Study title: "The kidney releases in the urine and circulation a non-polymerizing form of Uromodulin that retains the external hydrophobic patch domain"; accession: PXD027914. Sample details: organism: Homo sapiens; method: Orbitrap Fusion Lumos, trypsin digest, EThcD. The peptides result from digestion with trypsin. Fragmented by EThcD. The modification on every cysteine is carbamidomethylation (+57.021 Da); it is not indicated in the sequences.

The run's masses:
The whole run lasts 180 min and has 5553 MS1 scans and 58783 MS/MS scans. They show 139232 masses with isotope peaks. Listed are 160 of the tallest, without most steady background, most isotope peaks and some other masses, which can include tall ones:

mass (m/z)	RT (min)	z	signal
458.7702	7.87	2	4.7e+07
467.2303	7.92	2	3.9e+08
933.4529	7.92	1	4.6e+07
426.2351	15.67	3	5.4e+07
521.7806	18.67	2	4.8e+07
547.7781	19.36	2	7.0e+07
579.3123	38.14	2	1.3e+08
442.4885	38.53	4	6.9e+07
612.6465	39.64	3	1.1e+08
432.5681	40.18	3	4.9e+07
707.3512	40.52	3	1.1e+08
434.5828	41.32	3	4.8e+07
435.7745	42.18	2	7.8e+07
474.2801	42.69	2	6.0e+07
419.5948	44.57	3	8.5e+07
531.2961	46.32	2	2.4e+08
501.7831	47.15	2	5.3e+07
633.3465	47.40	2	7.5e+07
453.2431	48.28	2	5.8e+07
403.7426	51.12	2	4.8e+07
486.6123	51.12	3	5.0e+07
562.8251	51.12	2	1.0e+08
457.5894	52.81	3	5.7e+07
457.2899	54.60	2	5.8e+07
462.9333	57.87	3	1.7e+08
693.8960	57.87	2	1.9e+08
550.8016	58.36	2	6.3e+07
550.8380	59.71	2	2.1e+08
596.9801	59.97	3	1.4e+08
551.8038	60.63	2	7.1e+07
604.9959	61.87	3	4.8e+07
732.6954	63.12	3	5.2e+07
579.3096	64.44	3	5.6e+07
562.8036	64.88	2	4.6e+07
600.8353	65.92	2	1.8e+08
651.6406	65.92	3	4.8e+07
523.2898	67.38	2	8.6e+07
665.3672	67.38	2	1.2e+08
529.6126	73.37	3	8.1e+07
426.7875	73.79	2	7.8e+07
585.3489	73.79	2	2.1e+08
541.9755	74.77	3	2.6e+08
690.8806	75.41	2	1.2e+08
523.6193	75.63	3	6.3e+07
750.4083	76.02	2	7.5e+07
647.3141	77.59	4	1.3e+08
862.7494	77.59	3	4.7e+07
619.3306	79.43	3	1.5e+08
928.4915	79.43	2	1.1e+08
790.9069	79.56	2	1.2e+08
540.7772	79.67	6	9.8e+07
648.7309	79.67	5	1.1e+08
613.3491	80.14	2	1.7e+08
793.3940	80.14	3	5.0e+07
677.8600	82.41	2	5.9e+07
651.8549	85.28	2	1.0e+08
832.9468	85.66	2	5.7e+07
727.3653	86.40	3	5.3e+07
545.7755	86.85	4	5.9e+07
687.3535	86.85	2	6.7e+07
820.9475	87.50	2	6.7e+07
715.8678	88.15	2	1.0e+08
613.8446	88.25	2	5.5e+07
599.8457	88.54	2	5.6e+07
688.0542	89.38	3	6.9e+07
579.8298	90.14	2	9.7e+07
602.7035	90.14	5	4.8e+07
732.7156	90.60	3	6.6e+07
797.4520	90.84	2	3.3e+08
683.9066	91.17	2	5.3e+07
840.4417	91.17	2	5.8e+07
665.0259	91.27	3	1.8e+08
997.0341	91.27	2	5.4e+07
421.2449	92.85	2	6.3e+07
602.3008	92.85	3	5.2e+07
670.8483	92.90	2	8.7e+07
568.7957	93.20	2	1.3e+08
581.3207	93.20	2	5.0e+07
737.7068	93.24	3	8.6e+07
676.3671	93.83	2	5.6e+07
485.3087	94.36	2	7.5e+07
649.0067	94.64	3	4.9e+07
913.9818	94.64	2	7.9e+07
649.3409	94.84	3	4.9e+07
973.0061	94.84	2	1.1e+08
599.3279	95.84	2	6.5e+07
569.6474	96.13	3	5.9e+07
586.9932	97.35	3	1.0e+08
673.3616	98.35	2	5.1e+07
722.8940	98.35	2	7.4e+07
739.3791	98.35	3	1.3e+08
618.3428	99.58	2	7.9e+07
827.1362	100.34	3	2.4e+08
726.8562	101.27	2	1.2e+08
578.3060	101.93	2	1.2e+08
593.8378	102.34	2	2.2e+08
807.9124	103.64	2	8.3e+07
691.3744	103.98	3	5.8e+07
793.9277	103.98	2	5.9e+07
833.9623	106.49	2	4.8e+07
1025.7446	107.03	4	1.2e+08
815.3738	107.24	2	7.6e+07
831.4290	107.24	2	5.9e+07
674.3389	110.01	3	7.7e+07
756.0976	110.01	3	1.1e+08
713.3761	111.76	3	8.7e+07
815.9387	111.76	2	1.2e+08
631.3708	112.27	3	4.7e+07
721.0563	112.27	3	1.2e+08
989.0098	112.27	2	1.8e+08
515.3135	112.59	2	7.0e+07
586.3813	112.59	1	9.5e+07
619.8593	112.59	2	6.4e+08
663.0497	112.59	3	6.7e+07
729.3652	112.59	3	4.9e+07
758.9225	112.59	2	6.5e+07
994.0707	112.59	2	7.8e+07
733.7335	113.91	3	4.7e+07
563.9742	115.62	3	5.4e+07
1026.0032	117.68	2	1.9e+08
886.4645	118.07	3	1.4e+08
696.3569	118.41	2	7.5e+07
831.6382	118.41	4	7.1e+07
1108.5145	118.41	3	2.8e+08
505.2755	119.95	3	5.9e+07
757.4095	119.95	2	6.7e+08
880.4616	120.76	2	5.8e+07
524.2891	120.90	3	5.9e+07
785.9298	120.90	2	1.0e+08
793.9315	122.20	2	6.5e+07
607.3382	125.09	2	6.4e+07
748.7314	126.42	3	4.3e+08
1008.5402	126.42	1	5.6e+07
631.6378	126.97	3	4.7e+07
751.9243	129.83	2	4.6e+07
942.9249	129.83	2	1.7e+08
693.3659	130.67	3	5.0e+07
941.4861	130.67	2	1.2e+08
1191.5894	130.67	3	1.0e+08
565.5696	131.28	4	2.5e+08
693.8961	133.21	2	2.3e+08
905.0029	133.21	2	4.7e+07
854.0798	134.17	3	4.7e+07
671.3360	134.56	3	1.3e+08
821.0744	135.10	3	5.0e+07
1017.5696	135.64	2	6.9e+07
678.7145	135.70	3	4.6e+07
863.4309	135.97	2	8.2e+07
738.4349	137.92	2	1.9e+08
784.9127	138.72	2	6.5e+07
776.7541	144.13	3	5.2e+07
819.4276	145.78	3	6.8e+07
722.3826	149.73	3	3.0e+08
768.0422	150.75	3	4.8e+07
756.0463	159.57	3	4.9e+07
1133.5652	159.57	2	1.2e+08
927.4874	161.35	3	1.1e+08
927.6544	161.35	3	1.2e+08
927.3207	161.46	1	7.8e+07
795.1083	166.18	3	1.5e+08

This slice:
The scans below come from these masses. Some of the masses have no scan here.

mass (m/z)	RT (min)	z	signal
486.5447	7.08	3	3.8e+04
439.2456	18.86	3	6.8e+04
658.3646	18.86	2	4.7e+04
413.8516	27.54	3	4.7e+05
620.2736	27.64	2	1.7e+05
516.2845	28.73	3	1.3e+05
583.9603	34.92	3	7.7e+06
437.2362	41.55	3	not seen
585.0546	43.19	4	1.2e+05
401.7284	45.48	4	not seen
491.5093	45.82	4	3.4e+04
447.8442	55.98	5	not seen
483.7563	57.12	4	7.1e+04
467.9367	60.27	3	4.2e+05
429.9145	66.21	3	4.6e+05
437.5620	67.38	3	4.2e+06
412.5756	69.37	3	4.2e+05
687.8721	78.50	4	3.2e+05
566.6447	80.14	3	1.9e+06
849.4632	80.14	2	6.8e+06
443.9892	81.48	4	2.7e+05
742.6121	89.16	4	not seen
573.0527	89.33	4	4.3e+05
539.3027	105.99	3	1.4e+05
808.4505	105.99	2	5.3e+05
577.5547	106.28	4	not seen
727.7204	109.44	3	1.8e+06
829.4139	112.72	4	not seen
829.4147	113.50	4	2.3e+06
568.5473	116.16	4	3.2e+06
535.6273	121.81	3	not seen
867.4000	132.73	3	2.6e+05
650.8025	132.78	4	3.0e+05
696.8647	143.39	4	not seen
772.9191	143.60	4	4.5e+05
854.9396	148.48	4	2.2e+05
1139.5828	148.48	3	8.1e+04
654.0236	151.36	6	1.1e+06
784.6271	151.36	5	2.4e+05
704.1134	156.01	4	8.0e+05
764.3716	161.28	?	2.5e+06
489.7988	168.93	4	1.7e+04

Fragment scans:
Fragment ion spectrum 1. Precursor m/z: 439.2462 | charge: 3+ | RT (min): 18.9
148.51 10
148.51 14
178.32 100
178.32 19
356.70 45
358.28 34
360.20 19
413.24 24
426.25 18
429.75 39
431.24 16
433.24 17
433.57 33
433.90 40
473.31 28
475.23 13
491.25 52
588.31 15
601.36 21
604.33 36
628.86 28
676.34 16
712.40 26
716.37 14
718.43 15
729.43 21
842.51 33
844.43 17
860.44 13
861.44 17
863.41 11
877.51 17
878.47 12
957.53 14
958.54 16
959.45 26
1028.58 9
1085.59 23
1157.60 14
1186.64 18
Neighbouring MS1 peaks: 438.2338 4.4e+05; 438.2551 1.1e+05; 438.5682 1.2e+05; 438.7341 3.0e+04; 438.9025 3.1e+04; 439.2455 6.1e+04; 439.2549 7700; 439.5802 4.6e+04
Peptide: KVIDQQLDAGTK (high)
Fragment annotation: 491.25 -> y5, 604.33 -> y6 +L, 860.44 -> y8 +QQ, 360.20 -> z4, 475.23 -> z5 +D, 588.31 -> z6 +L, 716.37 -> z7 +Q, 844.43 -> z8 +Q, 959.45 -> z9 +D, 712.40 -> b6, 356.70 -> b6 2+, 413.24 -> b7 2+ +L, 358.28 -> c3 +KVI, 473.31 -> c4 +D, 601.36 -> c5 +Q, 729.43 -> c6 +Q, 842.51 -> c7 +L, 957.53 -> c8 +D, 1028.58 -> c9 +A, 1085.59 -> c10 +G, 1186.64 -> c11 +T, 433.24 -> prec-H2O 3+, 433.57 -> prec-NH3 3+, 433.90 -> prec-NH3 3+ isotope, 958.54 -> c8 isotope

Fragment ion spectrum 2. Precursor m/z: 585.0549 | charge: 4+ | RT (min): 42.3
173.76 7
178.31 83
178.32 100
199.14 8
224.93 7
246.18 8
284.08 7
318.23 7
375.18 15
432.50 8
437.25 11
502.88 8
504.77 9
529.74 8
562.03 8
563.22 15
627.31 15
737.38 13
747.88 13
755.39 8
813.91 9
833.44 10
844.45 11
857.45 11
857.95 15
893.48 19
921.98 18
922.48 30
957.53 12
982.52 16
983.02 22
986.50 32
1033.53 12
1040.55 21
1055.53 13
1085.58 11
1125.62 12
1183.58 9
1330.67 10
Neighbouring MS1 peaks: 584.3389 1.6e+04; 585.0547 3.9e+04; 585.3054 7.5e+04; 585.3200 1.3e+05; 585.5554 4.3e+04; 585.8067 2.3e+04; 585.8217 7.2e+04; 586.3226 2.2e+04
Peptide: GYHKPIMLAGGMGNIREEHVK (high)
Fragment annotation: 246.18 -> y2 +VK, 504.77 -> z8 2+, 627.31 -> z11 2+ +GMG, 747.88 -> z14 2+ +LAG, 982.52 -> z18 2+, 755.39 -> z20 3+ +YH, 375.18 -> c3 +GYH, 844.45 -> c7, 957.53 -> c8 +L, 1085.58 -> c10 +AG, 1330.67 -> c13 +GMG, 857.45 -> c16 2+ +NIR, 921.98 -> c17 2+ +E, 986.50 -> c18 2+ +E, 893.48 -> y7-NH3, 857.95 -> c16 2+ isotope, 922.48 -> c17 2+ isotope, 983.02 -> z18 2+ isotope

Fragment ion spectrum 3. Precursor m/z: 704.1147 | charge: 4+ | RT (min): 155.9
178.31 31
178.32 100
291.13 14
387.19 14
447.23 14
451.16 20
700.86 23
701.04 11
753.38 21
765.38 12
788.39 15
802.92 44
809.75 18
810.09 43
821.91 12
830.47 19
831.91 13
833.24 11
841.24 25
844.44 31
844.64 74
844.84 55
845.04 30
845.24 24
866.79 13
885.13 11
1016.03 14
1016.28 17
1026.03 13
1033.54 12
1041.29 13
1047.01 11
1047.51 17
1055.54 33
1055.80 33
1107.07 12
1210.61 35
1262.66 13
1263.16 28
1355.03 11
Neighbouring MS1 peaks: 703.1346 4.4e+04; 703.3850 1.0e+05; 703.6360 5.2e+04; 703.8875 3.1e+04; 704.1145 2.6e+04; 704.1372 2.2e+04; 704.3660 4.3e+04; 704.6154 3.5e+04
Peptide: TDGLPTYFLANVVDDHLM[+15.9949]GITHVLR (fairly high)
Fragment annotation: 1033.54 -> y18 2+, 809.75 -> y21 3+ +PTY, 802.92 -> z14 2+, 1107.07 -> z19 2+, 1262.66 -> z22 2+ +LPT, 387.19 -> b4, 291.13 -> c3 +TDG, 765.38 -> c7, 1210.61 -> c11, 1047.01 -> c19 2+, 810.09 -> y21 3+ isotope, 1047.51 -> c19 2+ isotope, 1263.16 -> z22 2+ isotope

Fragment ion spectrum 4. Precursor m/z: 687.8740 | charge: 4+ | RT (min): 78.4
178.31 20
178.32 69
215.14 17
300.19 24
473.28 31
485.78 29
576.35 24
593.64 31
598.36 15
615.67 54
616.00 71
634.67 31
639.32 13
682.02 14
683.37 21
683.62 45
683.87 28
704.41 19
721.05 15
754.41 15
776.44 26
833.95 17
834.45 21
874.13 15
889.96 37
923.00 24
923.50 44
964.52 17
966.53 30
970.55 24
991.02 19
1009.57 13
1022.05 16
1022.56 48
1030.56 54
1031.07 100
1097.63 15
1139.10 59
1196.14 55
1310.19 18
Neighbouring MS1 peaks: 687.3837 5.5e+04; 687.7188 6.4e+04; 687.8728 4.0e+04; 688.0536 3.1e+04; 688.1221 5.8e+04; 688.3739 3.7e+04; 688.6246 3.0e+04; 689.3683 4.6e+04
Peptide: RAVEAPLRQIAANSGDEPSVVVNEVK (fairly high)
Fragment annotation: 970.55 -> y9, 485.78 -> y9 2+, 889.96 -> b17 2+, 593.64 -> b17 3+, 721.05 -> b21 3+, 473.28 -> c4, 576.35 -> c10 2+, 704.41 -> c13 2+ +AAN, 776.44 -> c15 2+ +SG, 833.95 -> c16 2+ +D, 1196.14 -> c23 2+, 1310.19 -> c25 2+ +EV, 683.37 -> prec-H2O 4+, 683.62 -> prec-NH3 4+, 683.87 -> prec-NH3 4+ isotope, 834.45 -> c16 2+ isotope

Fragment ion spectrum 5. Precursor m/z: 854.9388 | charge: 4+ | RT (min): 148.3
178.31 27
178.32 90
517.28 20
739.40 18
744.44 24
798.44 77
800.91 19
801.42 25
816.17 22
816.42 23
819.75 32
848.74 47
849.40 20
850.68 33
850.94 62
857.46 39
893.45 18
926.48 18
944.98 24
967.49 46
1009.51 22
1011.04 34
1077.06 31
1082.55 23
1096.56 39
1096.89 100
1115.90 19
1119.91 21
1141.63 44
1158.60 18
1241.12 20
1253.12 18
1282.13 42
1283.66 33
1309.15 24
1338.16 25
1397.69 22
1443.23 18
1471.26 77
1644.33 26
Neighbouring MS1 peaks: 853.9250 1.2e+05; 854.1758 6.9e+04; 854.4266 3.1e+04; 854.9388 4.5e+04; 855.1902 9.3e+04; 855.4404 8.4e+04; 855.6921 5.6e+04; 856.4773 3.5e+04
Peptide: GVFNVLPGYGHTVGNALAVHMDVDTLVFTGSTK (fairly high)
Fragment annotation: 739.40 -> y7, 967.49 -> y28 3+, 944.98 -> z18 2+, 1309.15 -> z25 2+, 517.28 -> b5, 893.45 -> b26 3+, 926.48 -> b27 3+ +V, 744.44 -> c7, 1158.60 -> c11, 800.91 -> c16 2+, 857.46 -> c17 2+ +L, 1011.04 -> c20 2+ +AVH, 1241.12 -> c24 2+, 1471.26 -> c28 2+, 1644.33 -> c32 2+, 1096.56 -> c32 3+, 850.68 -> prec-NH3 4+, 801.42 -> c16 2+ isotope, 850.94 -> prec-NH3 4+ isotope, 1096.89 -> c32 3+ isotope

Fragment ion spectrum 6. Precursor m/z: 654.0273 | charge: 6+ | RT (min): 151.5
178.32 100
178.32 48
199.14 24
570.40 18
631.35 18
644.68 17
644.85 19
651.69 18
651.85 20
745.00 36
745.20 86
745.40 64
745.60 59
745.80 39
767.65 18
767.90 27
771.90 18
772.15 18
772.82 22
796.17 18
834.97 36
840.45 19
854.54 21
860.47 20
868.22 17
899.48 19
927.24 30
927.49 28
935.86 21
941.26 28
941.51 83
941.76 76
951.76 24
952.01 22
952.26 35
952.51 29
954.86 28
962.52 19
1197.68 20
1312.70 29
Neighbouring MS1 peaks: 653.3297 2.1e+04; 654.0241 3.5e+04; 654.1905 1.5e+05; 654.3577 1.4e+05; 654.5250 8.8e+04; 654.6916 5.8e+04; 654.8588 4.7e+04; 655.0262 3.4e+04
Peptide: VVLLQNGLDVEDSLREHLPPSLHLLGGLCYIGVHR (fairly high)
Fragment annotation: 199.14 -> b2 +VV, 570.40 -> c5, 854.54 -> c8 +NGL, 1197.68 -> c11 +DVE, 1312.70 -> c12 +D, 834.97 -> c15 2+ +SLR, 899.48 -> c16 2+ +E, 860.47 -> c23 3+, 935.86 -> c25 3+ +LL, 954.86 -> c26 3+ +G

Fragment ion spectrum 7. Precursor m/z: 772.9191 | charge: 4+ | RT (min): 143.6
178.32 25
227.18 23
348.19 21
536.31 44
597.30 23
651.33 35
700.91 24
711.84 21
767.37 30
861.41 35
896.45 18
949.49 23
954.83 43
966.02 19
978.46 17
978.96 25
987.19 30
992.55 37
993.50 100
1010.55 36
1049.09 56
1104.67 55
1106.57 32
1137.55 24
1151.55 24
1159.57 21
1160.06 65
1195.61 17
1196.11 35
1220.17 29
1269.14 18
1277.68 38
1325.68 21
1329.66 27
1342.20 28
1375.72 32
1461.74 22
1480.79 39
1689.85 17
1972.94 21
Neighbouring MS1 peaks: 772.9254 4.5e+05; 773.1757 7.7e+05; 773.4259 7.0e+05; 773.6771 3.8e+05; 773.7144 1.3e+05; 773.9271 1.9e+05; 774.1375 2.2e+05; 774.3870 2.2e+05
Peptide: IIYEDDQVLAFHDIAPQAPVHFLVIPK (high)
Fragment annotation: 954.83 -> y25 3+, 1104.67 -> z10, 700.91 -> z13 2+ +APQ, 992.55 -> z18 2+, 1049.09 -> z19 2+ +L, 1220.17 -> z22 2+ +DQV, 1277.68 -> z23 2+ +D, 1342.20 -> z24 2+ +E, 949.49 -> z25 3+ +Y, 227.18 -> b2 +II, 536.31 -> c4, 651.33 -> c5 +D, 993.50 -> c8 +DQV, 1106.57 -> c9 +L, 1461.74 -> c12 +AFH, 1689.85 -> c14 +DI, 1195.61 -> c21 2+, 1269.14 -> c22 2+ +F, 1325.68 -> c23 2+ +L, 987.19 -> c26 3+ +VIP, 1196.11 -> c21 2+ isotope

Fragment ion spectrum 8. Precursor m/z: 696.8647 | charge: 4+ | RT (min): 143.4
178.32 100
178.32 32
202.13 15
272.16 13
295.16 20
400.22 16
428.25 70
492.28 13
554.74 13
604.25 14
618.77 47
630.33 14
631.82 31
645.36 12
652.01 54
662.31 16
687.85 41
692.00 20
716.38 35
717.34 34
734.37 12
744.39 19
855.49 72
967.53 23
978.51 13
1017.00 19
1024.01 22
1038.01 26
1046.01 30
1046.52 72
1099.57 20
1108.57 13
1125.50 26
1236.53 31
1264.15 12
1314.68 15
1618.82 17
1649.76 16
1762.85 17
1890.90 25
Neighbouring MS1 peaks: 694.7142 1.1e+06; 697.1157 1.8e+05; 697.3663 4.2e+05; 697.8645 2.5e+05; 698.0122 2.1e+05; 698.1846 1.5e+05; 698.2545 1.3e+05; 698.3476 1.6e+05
Peptide: unidentified
Several fragments fit a peptide of similar m/z: MNPNFLDFEQPIADLQAK/3 at m/z 697.68, with 604.25 -> b5, 645.36 -> y6, 717.34 -> b6, 855.49 -> y8, 1236.53 -> b10

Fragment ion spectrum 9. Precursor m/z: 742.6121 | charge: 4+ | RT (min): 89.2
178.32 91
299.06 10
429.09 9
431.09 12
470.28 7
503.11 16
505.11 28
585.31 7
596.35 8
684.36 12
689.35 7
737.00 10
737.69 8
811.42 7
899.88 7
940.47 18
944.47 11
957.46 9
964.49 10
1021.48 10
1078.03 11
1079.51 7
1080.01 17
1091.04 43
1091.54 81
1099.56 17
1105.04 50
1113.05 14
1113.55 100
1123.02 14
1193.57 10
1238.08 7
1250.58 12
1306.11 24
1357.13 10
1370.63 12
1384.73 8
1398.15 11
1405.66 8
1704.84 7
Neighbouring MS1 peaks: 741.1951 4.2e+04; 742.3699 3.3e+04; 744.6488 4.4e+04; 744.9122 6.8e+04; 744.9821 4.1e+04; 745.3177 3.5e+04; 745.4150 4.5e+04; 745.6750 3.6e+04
Peptide: RAPGADDVQIDILYCGVCHSDLHTVR (fairly high)
Fragment annotation: 964.49 -> y8, 1370.63 -> y24 2+, 811.42 -> z7, 1021.48 -> z17 2+, 1398.15 -> z25 2+, 470.28 -> c5, 585.31 -> c6 +D, 1704.84 -> c15, 1079.51 -> c19 2+, 1123.02 -> c20 2+ +S, 1405.66 -> c25 2+, 1080.01 -> c19 2+ isotope

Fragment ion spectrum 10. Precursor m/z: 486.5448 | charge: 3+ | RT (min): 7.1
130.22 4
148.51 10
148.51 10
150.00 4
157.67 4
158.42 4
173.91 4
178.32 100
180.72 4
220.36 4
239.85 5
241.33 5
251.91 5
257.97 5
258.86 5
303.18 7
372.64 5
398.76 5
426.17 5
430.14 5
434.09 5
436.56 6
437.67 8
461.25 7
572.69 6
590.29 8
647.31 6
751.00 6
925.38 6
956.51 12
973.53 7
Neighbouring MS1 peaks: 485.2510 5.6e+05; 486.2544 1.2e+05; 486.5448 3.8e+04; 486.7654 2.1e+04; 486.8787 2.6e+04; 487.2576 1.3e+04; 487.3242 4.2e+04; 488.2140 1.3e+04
Peptide: ERTGEGMM[+15.9949]DCKK (low); else ERTGEGM[+15.9949]MDCKK (very low)
The peaks do not settle the modification site.
Fragment annotation (best match): 303.18 -> c2 +ER, 461.25 -> c4 +TG, 590.29 -> c5 +E, 647.31 -> c6 +G, 925.38 -> c8 +MM[+15.9949]

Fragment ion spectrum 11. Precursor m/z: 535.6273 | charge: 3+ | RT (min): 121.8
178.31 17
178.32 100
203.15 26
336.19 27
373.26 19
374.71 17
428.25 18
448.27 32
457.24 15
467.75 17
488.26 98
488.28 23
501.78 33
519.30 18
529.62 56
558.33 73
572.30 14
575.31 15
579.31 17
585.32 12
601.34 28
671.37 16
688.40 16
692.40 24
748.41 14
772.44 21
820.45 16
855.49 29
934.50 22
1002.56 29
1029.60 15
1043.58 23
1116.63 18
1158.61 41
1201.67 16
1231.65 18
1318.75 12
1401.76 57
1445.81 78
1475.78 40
Peptide: TGASAALVNGAIDAFVK (low); else TGASAALVNGALDAFVK (low)
These differ only by I and L, which have the same mass.
Fragment annotation (best match): 579.31 -> y5, 692.40 -> y6 +I, 820.45 -> y8 +GA, 934.50 -> y9 +N, 467.75 -> y9 2+, 448.27 -> z4, 1201.67 -> z12, 601.34 -> z12 2+, 572.30 -> b7, 671.37 -> b8 +V, 688.40 -> c8, 1043.58 -> c12, 1158.61 -> c13 +D, 1475.78 -> c16 +AFV, 529.62 -> prec-H2O 3+
Likely also present: KGAVDSLLAFLGQQR/3 at m/z 534.97, with 488.26 -> y4, 748.41 -> y6, 855.49 -> b9, 1002.56 -> b10

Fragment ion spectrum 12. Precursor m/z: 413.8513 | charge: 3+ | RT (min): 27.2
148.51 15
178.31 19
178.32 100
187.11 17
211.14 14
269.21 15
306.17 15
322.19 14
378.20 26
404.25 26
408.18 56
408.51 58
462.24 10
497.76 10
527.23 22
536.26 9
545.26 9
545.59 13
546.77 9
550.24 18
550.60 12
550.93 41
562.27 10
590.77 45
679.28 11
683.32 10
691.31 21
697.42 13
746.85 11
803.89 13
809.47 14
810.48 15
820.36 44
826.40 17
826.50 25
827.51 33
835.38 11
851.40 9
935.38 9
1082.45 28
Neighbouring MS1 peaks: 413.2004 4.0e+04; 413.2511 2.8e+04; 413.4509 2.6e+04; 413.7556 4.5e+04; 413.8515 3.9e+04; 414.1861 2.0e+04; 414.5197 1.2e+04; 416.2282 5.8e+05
Peptide: WSDREEDFR (high)
Fragment annotation: 322.19 -> y2 +FR, 851.40 -> y6, 527.23 -> y8 2+ +SD, 306.17 -> z2 +FR, 550.24 -> z4 +ED, 679.28 -> z5 +E, 835.38 -> z6 +R, 562.27 -> c4, 691.31 -> c5 +E, 820.36 -> c6 +E, 935.38 -> c7 +D, 1082.45 -> c8 +F, 408.18 -> prec-NH3 3+, 408.51 -> prec-NH3 3+ isotope

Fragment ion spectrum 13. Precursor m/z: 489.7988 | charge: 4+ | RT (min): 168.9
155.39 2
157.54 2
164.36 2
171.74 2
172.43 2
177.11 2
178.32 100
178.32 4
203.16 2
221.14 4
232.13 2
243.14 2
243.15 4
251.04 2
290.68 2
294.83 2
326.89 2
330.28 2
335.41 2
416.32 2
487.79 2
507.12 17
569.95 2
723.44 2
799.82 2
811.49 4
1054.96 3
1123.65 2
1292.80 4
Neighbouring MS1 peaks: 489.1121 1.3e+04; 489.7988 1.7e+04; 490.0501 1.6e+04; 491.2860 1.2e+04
Peptide: no peptide assigned

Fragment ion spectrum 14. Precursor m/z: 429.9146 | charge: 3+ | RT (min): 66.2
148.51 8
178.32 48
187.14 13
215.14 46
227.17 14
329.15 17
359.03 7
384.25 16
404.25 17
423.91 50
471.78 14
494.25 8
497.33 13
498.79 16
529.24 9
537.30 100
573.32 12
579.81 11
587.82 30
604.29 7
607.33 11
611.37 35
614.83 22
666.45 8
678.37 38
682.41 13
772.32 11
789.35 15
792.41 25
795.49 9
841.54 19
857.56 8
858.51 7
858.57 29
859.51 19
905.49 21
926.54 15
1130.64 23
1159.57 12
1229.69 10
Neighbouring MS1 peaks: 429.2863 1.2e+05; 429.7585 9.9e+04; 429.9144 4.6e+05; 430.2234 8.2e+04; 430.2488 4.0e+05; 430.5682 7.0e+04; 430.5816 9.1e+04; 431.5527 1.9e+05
Peptide: LTMMIANLKPR (high)
Fragment annotation: 471.78 -> y8 2+, 537.30 -> y9 2+ +M, 587.82 -> y10 2+ +T, 384.25 -> z3 +KPR, 497.33 -> z4 +L, 611.37 -> z5 +N, 682.41 -> z6 +A, 795.49 -> z7 +I, 926.54 -> z8 +M, 579.81 -> z10 2+ +TM, 215.14 -> b2 +LT, 494.25 -> c4, 607.33 -> c5 +I, 678.37 -> c6 +A, 792.41 -> c7 +N, 905.49 -> c8 +L, 1130.64 -> c10 +KP, 187.14 -> a2, 423.91 -> prec-H2O 3+

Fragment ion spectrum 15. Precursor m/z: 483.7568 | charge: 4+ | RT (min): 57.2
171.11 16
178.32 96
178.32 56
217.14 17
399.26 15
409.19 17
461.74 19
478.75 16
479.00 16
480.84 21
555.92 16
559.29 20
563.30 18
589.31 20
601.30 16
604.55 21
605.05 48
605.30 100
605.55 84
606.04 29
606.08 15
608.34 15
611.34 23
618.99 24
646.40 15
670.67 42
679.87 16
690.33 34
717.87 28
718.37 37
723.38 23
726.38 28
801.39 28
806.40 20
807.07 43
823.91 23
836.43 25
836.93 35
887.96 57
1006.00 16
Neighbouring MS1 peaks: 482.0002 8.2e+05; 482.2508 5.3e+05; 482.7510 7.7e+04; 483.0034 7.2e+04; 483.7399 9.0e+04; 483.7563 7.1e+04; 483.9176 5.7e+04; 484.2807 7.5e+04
Peptide: MLEPSHNDELPVIPGKR (fairly high)
Fragment annotation: 563.30 -> y15 3+, 611.34 -> z11 2+, 679.87 -> z12 2+ +H, 723.38 -> z13 2+ +S, 836.43 -> z15 2+ +EP, 690.33 -> c12 2+, 823.91 -> c15 2+ +IPG, 887.96 -> c16 2+ +K, 806.40 -> b15-H2O 2+, 217.14 -> a2, 836.93 -> z15 2+ isotope

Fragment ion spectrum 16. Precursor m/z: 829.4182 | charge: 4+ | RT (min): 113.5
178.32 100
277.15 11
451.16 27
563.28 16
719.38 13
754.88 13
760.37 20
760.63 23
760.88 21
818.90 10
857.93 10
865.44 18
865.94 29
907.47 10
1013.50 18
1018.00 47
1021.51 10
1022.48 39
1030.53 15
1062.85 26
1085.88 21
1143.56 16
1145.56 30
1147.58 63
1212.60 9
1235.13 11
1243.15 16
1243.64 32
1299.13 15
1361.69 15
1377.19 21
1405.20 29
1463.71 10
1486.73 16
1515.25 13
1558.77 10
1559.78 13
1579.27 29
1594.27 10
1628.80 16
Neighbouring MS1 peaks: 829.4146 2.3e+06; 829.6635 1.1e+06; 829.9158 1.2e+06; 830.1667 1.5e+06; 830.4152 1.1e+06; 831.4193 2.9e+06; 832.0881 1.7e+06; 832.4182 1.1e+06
Peptide: IYPDGRVPDDNPFVGQPGVRPEIWSYGQR (fairly high)
Fragment annotation: 865.44 -> y15 2+, 760.37 -> y27 4+, 1022.48 -> z8, 1143.56 -> z20 2+, 1299.13 -> z23 2+ +VPD, 1377.19 -> z24 2+ +R, 277.15 -> b2 +IY, 1013.50 -> b9, 563.28 -> c5, 719.38 -> c6 +R, 1030.53 -> c9 +VPD, 1145.56 -> c10 +D, 1147.58 -> c21 2+, 1361.69 -> c24 2+ +EIW, 1405.20 -> c25 2+ +S, 1486.73 -> c26 2+ +Y, 1515.25 -> c27 2+ +G, 1579.27 -> c28 2+ +Q, 760.63 -> y27 4+ isotope, 760.88 -> y27 4+ 2nd isotope, 865.94 -> y15 2+ isotope

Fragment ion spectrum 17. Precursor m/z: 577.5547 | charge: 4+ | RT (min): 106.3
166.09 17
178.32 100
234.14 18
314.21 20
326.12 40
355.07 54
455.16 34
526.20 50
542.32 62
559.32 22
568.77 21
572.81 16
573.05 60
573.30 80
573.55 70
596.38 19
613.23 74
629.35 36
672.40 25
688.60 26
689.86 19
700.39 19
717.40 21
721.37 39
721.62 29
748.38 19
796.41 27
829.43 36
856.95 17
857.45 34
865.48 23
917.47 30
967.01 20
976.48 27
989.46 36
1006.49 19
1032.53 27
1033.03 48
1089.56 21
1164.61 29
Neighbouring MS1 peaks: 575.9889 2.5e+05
Peptide: QVMVLENVSFHHPDGPFLIK (fairly high)
Fragment annotation: 572.81 -> z10 2+, 689.86 -> z12 2+ +SF, 796.41 -> z14 2+ +NV, 917.47 -> z16 2+ +LE, 967.01 -> z17 2+ +V, 1032.53 -> z18 2+ +M, 717.40 -> c6, 1164.61 -> c10, 976.48 -> c17 2+, 1033.03 -> c18 2+ +L, 1089.56 -> c19 2+ +I, 573.05 -> prec-H2O 4+, 573.30 -> prec-H2O 4+ isotope, 573.55 -> prec-H2O 4+ 2nd isotope

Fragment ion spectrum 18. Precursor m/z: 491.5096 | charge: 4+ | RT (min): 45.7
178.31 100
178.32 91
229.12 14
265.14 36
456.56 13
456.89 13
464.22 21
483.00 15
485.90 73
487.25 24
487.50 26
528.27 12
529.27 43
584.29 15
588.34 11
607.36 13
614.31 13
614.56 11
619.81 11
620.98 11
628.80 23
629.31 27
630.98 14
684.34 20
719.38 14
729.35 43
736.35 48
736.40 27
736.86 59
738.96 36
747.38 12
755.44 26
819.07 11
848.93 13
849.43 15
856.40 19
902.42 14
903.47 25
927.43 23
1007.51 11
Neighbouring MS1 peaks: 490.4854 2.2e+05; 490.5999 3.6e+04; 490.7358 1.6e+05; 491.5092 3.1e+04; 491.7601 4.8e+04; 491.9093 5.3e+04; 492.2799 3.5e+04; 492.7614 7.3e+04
Peptide: HLFVVNENGPGQKDPVGR (low)
Fragment annotation: 684.34 -> y13 2+, 456.56 -> y13 3+, 848.93 -> z16 2+, 719.38 -> c13 2+, 903.47 -> c17 2+, 487.25 -> prec-NH3 4+, 456.89 -> y13 3+ isotope, 487.50 -> prec-NH3 4+ isotope, 849.43 -> z16 2+ isotope

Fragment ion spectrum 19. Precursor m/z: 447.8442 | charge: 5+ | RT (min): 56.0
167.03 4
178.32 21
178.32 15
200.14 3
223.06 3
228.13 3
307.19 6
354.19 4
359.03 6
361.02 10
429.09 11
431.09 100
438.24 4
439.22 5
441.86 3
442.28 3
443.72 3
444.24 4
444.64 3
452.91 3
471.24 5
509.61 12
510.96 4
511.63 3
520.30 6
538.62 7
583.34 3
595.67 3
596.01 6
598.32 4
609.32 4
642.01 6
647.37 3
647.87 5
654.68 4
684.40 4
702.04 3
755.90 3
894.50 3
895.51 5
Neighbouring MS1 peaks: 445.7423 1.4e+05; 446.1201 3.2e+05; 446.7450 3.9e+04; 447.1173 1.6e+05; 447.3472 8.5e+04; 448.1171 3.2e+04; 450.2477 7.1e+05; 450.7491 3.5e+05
Peptide: no confident match

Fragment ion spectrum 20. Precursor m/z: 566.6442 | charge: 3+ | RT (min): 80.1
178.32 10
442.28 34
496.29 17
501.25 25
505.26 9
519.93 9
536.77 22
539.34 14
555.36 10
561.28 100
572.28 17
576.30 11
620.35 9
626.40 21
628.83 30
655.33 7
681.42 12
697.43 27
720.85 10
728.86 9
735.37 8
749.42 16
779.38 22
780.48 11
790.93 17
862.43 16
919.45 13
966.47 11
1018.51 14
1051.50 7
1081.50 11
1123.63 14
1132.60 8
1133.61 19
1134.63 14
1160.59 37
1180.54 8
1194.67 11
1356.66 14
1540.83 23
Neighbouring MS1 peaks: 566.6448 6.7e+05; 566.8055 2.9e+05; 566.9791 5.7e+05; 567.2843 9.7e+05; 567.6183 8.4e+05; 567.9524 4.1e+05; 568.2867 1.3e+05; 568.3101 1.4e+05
Peptide: TESIGAGASQVAALPAVR (high)
Fragment annotation: 442.28 -> y4, 555.36 -> y5 +L, 626.40 -> y6 +A, 697.43 -> y7 +A, 539.34 -> z5, 681.42 -> z7 +AA, 780.48 -> z8 +V, 1123.63 -> z12, 1194.67 -> z13 +A, 790.93 -> z17 2+, 505.26 -> c5, 576.30 -> c6 +A, 919.45 -> c10, 1018.51 -> c11 +V, 1160.59 -> c13 +AA, 1540.83 -> c17

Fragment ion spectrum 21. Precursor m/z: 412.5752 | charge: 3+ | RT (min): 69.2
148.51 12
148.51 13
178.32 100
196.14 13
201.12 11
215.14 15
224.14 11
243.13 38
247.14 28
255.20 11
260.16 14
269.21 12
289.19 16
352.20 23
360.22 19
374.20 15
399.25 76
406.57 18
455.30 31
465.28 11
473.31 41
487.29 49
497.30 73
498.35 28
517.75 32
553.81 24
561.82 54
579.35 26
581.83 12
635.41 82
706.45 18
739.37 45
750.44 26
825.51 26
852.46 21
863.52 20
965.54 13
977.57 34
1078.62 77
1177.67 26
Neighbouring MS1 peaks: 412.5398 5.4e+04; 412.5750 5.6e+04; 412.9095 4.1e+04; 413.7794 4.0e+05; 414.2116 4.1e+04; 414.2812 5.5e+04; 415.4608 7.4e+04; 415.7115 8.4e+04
Peptide: IENLDHLIIR (high)
Fragment annotation: 497.30 -> y8 2+, 561.82 -> y9 2+ +E, 498.35 -> z4, 635.41 -> z5 +H, 750.44 -> z6 +D, 863.52 -> z7 +L, 977.57 -> z8 +N, 553.81 -> z9 2+ +E, 243.13 -> b2 +IE, 260.16 -> c2 +IE, 374.20 -> c3 +N, 487.29 -> c4 +L, 739.37 -> c6 +DH, 852.46 -> c7 +L, 965.54 -> c8 +I, 1078.62 -> c9 +I, 215.14 -> a2, 406.57 -> prec-H2O 3+

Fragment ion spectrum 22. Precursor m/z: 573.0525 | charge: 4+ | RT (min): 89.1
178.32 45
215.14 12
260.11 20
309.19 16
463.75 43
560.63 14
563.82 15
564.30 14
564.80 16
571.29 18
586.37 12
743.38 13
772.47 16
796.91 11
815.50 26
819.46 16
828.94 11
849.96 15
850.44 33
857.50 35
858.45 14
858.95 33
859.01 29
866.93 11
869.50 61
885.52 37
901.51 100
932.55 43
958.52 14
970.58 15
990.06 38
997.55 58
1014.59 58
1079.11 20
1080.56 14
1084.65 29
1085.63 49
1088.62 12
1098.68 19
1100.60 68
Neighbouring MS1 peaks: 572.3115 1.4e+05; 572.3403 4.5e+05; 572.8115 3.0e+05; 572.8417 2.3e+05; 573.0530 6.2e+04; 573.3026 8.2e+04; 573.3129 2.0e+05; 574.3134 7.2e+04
Peptide: IERELGWVPEETFETGLRK (low)
Fragment annotation: 1080.56 -> y9, 866.93 -> c14 2+, 215.14 -> a2

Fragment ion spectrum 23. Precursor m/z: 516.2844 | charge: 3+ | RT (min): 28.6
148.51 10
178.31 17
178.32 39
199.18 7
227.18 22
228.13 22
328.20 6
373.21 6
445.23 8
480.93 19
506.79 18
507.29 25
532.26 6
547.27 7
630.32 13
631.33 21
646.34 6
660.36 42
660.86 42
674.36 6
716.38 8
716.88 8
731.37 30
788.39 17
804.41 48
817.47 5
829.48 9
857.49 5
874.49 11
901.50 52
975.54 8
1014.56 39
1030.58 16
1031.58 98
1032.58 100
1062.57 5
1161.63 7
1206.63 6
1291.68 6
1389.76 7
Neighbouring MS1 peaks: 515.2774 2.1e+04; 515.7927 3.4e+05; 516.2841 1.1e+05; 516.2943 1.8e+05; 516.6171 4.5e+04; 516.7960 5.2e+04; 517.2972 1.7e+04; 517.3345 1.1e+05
Peptide: VQPAAHPVGTSVEVR (high)
Fragment annotation: 660.36 -> y13 2+, 674.36 -> z6, 1206.63 -> z12, 716.38 -> z14 2+ +QP, 228.13 -> b2 +VQ, 817.47 -> c8, 874.49 -> c9 +G, 975.54 -> c10 +T, 1062.57 -> c11 +S, 1161.63 -> c12 +V, 1389.76 -> c14 +EV, 660.86 -> y13 2+ isotope, 716.88 -> z14 2+ isotope
Likely also present: LIGTVSSPEK/2 at m/z 515.79, with 227.18 -> b2, 373.21 -> y3, 547.27 -> y5, 646.34 -> y6, 804.41 -> y8

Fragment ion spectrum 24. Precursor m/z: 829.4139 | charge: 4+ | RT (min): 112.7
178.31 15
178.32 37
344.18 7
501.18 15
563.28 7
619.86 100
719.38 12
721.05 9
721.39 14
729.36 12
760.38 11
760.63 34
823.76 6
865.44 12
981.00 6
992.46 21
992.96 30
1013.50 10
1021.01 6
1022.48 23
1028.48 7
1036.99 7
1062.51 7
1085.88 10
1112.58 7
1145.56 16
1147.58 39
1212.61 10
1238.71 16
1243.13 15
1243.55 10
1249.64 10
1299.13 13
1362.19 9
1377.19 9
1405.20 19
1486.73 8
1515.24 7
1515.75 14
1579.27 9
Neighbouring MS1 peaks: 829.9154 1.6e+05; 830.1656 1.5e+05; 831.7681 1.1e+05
The same precursor as scan 16. Shared peaks include that scan's c26 2+, c27 2+, c28 2+, y15 2+, y27 4+, z8, z23 2+ and z24 2+.
Peptide: IYPDGRVPDDNPFVGQPGVRPEIWSYGQR (fairly high)
Fragment annotation: 865.44 -> y15 2+, 760.38 -> y27 4+, 344.18 -> z3 +GQR, 1022.48 -> z8, 1299.13 -> z23 2+, 1377.19 -> z24 2+ +R, 1062.51 -> z28 3+, 1013.50 -> b9, 563.28 -> c5, 719.38 -> c6 +R, 1145.56 -> c10, 1021.01 -> c19 2+, 1147.58 -> c21 2+ +RP, 1405.20 -> c25 2+, 1486.73 -> c26 2+ +Y, 1515.24 -> c27 2+ +G, 1579.27 -> c28 2+ +Q, 760.63 -> y27 4+ isotope, 1515.75 -> c27 2+ isotope

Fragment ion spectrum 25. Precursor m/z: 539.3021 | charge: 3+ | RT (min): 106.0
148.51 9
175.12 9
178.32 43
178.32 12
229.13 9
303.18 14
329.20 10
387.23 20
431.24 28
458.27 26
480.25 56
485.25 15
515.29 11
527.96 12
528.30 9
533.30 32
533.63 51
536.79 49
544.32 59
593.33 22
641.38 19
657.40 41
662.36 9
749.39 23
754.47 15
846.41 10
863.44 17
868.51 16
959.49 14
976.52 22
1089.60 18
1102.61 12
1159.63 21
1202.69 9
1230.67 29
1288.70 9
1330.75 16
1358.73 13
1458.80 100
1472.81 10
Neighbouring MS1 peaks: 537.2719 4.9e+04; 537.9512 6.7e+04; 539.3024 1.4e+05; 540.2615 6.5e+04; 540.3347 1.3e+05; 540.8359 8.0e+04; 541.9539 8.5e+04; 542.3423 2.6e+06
Peptide: QLAGAGFSNLLLQQR (high)
Fragment annotation: 175.12 -> y1 +R, 303.18 -> y2 +Q, 431.24 -> y3 +Q, 544.32 -> y4 +L, 657.40 -> y5 +L, 329.20 -> y5 2+, 528.30 -> z4, 641.38 -> z5 +L, 754.47 -> z6 +L, 868.51 -> z7 +N, 1102.61 -> z9 +FS, 1159.63 -> z10 +G, 1230.67 -> z11 +A, 1358.73 -> z13 +AG, 846.41 -> b9, 959.49 -> b10 +L, 387.23 -> c4, 458.27 -> c5 +A, 515.29 -> c6 +G, 662.36 -> c7 +F, 749.39 -> c8 +S, 863.44 -> c9 +N, 976.52 -> c10 +L, 1089.60 -> c11 +L, 1202.69 -> c12 +L, 1330.75 -> c13 +Q, 1458.80 -> c14 +Q, 1288.70 -> z12+H, 1472.81 -> z14+H, 533.30 -> prec-H2O 3+, 533.63 -> prec-NH3 3+

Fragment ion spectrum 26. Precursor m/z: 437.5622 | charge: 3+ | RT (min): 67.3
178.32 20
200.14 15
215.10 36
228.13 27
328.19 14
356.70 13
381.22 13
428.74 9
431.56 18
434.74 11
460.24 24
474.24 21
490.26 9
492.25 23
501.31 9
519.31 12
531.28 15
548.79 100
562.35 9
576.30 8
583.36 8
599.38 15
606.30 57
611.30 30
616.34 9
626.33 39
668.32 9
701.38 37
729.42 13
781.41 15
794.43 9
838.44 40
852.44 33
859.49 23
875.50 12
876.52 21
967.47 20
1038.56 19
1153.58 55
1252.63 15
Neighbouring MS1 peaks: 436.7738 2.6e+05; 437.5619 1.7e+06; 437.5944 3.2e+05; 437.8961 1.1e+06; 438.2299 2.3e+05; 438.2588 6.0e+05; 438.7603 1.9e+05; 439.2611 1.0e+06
Peptide: VDLDALGHSIDR (high)
Fragment annotation: 490.26 -> y4, 434.74 -> y8 2+, 492.25 -> y9 2+ +D, 548.79 -> y10 2+ +L, 606.30 -> y11 2+ +D, 474.24 -> z4, 611.30 -> z5 +H, 668.32 -> z6 +G, 781.41 -> z7 +L, 852.44 -> z8 +A, 967.47 -> z9 +D, 215.10 -> b2 +VD, 328.19 -> b3 +L, 460.24 -> c4, 531.28 -> c5 +A, 701.38 -> c7 +LG, 838.44 -> c8 +H, 1038.56 -> c10 +SI, 1153.58 -> c11 +D, 431.56 -> prec-H2O 3+

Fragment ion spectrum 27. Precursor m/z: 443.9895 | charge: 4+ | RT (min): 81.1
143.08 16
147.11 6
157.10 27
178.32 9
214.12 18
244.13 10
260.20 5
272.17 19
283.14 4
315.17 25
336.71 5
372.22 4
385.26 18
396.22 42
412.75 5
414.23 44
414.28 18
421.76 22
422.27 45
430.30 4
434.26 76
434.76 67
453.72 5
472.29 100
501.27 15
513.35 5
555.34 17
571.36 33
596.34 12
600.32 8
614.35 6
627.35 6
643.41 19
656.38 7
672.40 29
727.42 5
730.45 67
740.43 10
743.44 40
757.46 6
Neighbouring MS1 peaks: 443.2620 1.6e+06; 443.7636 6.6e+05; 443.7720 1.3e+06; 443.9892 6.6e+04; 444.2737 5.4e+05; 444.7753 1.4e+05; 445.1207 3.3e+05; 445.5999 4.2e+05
Peptide: VHLLAAYVYSLSHGDK (low)
Fragment annotation: 147.11 -> y1 +K, 453.72 -> y8 2+, 434.26 -> b8 2+, 244.13 -> y2-H2O

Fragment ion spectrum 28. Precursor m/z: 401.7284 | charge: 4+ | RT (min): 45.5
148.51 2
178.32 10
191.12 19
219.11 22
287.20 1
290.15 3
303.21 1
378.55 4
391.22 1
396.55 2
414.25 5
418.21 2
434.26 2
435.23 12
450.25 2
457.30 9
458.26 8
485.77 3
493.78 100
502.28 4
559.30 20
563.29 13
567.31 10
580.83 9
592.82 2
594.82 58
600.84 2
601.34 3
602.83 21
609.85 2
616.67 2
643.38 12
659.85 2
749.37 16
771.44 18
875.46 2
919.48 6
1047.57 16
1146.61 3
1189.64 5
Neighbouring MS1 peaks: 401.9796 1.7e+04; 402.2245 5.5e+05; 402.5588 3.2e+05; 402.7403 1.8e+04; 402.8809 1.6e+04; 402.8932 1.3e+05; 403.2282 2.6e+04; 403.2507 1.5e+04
Peptide: LRELADHPLVGEVR (low)
Fragment annotation: 1189.64 -> z11, 659.85 -> z12 2+ +E, 601.34 -> b11 2+, 609.85 -> c11 2+, 502.28 -> y9-H2O 2+, 594.82 -> y11-NH3 2+, 191.12 -> b3-H2O 2+, 592.82 -> b11-NH3 2+

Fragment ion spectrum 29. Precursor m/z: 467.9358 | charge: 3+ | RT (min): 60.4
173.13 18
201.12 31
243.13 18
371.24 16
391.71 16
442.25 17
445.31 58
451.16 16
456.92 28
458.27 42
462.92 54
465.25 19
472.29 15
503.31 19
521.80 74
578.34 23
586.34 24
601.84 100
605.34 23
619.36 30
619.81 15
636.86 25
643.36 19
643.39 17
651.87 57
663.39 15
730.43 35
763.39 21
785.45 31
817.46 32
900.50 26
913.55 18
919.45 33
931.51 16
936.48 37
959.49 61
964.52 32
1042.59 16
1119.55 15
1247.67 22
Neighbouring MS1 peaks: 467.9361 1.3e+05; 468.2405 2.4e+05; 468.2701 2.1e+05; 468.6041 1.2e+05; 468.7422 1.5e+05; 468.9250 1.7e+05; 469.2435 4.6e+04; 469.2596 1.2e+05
Peptide: MPIINSQVKPFK (fairly high)
Fragment annotation: 503.31 -> z4, 730.43 -> z6 +QV, 817.46 -> z7 +S, 931.51 -> z8 +N, 472.29 -> c4, 586.34 -> c5 +N, 900.50 -> c8 +SQV, 636.86 -> c11 2+ +KPF

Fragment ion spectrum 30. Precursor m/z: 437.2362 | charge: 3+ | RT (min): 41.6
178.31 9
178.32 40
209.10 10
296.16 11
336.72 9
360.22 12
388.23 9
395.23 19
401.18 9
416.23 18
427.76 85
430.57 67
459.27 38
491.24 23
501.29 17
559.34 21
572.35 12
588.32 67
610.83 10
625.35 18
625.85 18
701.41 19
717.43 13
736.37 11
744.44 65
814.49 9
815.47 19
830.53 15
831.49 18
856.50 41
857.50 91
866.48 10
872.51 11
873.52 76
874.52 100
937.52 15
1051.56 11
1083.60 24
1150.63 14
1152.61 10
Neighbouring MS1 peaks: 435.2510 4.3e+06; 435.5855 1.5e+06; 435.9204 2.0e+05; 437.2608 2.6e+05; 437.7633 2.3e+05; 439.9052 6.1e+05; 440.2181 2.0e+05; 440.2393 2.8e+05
Peptide: KIIVDSYGGMAR (low)
Fragment annotation: 491.24 -> y5, 1152.61 -> c11, 209.10 -> y4-NH3 2+

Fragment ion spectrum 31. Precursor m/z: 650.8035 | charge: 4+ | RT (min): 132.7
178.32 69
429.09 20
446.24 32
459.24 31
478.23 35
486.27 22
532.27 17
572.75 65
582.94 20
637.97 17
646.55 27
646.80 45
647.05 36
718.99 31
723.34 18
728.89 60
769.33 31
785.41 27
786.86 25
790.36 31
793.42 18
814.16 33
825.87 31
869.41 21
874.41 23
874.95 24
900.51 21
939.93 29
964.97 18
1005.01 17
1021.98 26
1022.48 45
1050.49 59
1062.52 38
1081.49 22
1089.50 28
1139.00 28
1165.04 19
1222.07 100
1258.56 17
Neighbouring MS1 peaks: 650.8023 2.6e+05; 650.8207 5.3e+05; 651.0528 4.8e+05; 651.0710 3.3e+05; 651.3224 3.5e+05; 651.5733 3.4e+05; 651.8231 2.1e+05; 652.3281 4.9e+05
Peptide: HGIDAVEDLLDSCHALMNYGVDR (fairly high); else HGIDAVEDLIDSCHALMNYGVDR (very low)
These differ only by I and L, which have the same mass.
Fragment annotation (best match): 446.24 -> y4, 723.34 -> y6 +NY, 769.33 -> y13 2+, 825.87 -> y14 2+ +L, 939.93 -> y16 2+ +DL, 1089.50 -> y19 2+ +AVE, 1022.48 -> z9, 874.41 -> z15 2+, 1081.49 -> z19 2+, 1139.00 -> z20 2+ +D, 532.27 -> b10 2+, 582.94 -> b16 3+, 718.99 -> b19 3+ +MNY, 790.36 -> c14 2+, 646.55 -> prec-NH3 4+, 646.80 -> prec-NH3 4+ isotope, 647.05 -> prec-NH3 4+ 2nd isotope

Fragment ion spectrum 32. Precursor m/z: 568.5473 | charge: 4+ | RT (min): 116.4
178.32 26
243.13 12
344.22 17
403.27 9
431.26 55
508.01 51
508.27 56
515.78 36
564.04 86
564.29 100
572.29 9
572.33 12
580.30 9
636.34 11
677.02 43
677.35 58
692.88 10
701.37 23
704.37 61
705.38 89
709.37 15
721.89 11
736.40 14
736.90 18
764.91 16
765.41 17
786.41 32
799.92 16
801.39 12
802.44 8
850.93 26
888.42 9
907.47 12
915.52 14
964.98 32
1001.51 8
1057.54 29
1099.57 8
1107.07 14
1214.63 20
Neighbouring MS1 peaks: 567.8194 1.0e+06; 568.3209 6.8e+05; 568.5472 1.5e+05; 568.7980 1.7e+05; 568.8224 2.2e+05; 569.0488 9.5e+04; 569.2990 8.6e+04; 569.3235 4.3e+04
Peptide: EIPQVCGSLKEALEELDKGR (high)
Fragment annotation: 515.78 -> y9 2+, 580.30 -> y10 2+ +E, 677.02 -> y18 3+, 508.01 -> y18 4+, 344.22 -> z3 +KGR, 572.33 -> z5 +LD, 701.37 -> z6 +E, 572.29 -> z10 2+, 636.34 -> z11 2+ +K, 692.88 -> z12 2+ +L, 736.40 -> z13 2+ +S, 764.91 -> z14 2+ +G, 709.37 -> z19 3+, 243.13 -> b2 +EI, 801.39 -> c7, 888.42 -> c8 +S, 1001.51 -> c9 +L, 721.89 -> c13 2+, 786.41 -> c14 2+ +E, 850.93 -> c15 2+ +E, 907.47 -> c16 2+ +L, 964.98 -> c17 2+ +D, 1057.54 -> c19 2+ +KG, 704.37 -> b13-H2O 2+, 564.04 -> prec-H2O 4+, 564.29 -> prec-NH3 4+, 508.27 -> y18 4+ isotope, 677.35 -> y18 3+ isotope, 736.90 -> z13 2+ isotope, 765.41 -> z14 2+ isotope

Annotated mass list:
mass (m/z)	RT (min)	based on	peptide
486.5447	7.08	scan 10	ERTGEGMM[+15.9949]DCKK (site uncertain)
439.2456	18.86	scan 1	KVIDQQLDAGTK
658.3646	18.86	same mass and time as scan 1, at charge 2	KVIDQQLDAGTK
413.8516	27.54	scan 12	WSDREEDFR
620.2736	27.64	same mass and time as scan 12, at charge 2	WSDREEDFR
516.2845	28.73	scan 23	VQPAAHPVGTSVEVR
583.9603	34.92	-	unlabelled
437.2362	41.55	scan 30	KIIVDSYGGMAR (uncertain)
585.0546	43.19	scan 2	GYHKPIMLAGGMGNIREEHVK
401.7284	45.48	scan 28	LRELADHPLVGEVR (uncertain)
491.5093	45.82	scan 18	HLFVVNENGPGQKDPVGR (uncertain)
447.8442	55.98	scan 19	unlabelled
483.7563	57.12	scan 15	MLEPSHNDELPVIPGKR
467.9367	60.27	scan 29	MPIINSQVKPFK
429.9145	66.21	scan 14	LTMMIANLKPR
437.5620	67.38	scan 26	VDLDALGHSIDR
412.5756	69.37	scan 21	IENLDHLIIR
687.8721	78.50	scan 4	RAVEAPLRQIAANSGDEPSVVVNEVK
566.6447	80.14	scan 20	TESIGAGASQVAALPAVR
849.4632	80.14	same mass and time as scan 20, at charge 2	TESIGAGASQVAALPAVR
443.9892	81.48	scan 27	VHLLAAYVYSLSHGDK (uncertain)
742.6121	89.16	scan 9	RAPGADDVQIDILYCGVCHSDLHTVR
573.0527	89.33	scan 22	IERELGWVPEETFETGLRK (uncertain)
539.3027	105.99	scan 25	QLAGAGFSNLLLQQR
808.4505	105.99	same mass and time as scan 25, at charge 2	QLAGAGFSNLLLQQR
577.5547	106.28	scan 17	QVMVLENVSFHHPDGPFLIK
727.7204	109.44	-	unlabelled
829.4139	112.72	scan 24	IYPDGRVPDDNPFVGQPGVRPEIWSYGQR
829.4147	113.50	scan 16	IYPDGRVPDDNPFVGQPGVRPEIWSYGQR
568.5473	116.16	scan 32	EIPQVCGSLKEALEELDKGR
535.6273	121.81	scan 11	TGASAALVNGAIDAFVK (I or L uncertain)
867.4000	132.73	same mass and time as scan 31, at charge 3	HGIDAVEDLLDSCHALMNYGVDR
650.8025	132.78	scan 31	HGIDAVEDLLDSCHALMNYGVDR
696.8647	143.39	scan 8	unlabelled
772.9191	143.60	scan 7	IIYEDDQVLAFHDIAPQAPVHFLVIPK
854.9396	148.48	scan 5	GVFNVLPGYGHTVGNALAVHMDVDTLVFTGSTK
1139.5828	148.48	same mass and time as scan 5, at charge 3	GVFNVLPGYGHTVGNALAVHMDVDTLVFTGSTK
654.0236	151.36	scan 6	VVLLQNGLDVEDSLREHLPPSLHLLGGLCYIGVHR
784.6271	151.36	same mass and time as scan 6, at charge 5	VVLLQNGLDVEDSLREHLPPSLHLLGGLCYIGVHR
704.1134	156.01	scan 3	TDGLPTYFLANVVDDHLM[+15.9949]GITHVLR
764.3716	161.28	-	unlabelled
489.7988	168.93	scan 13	unlabelled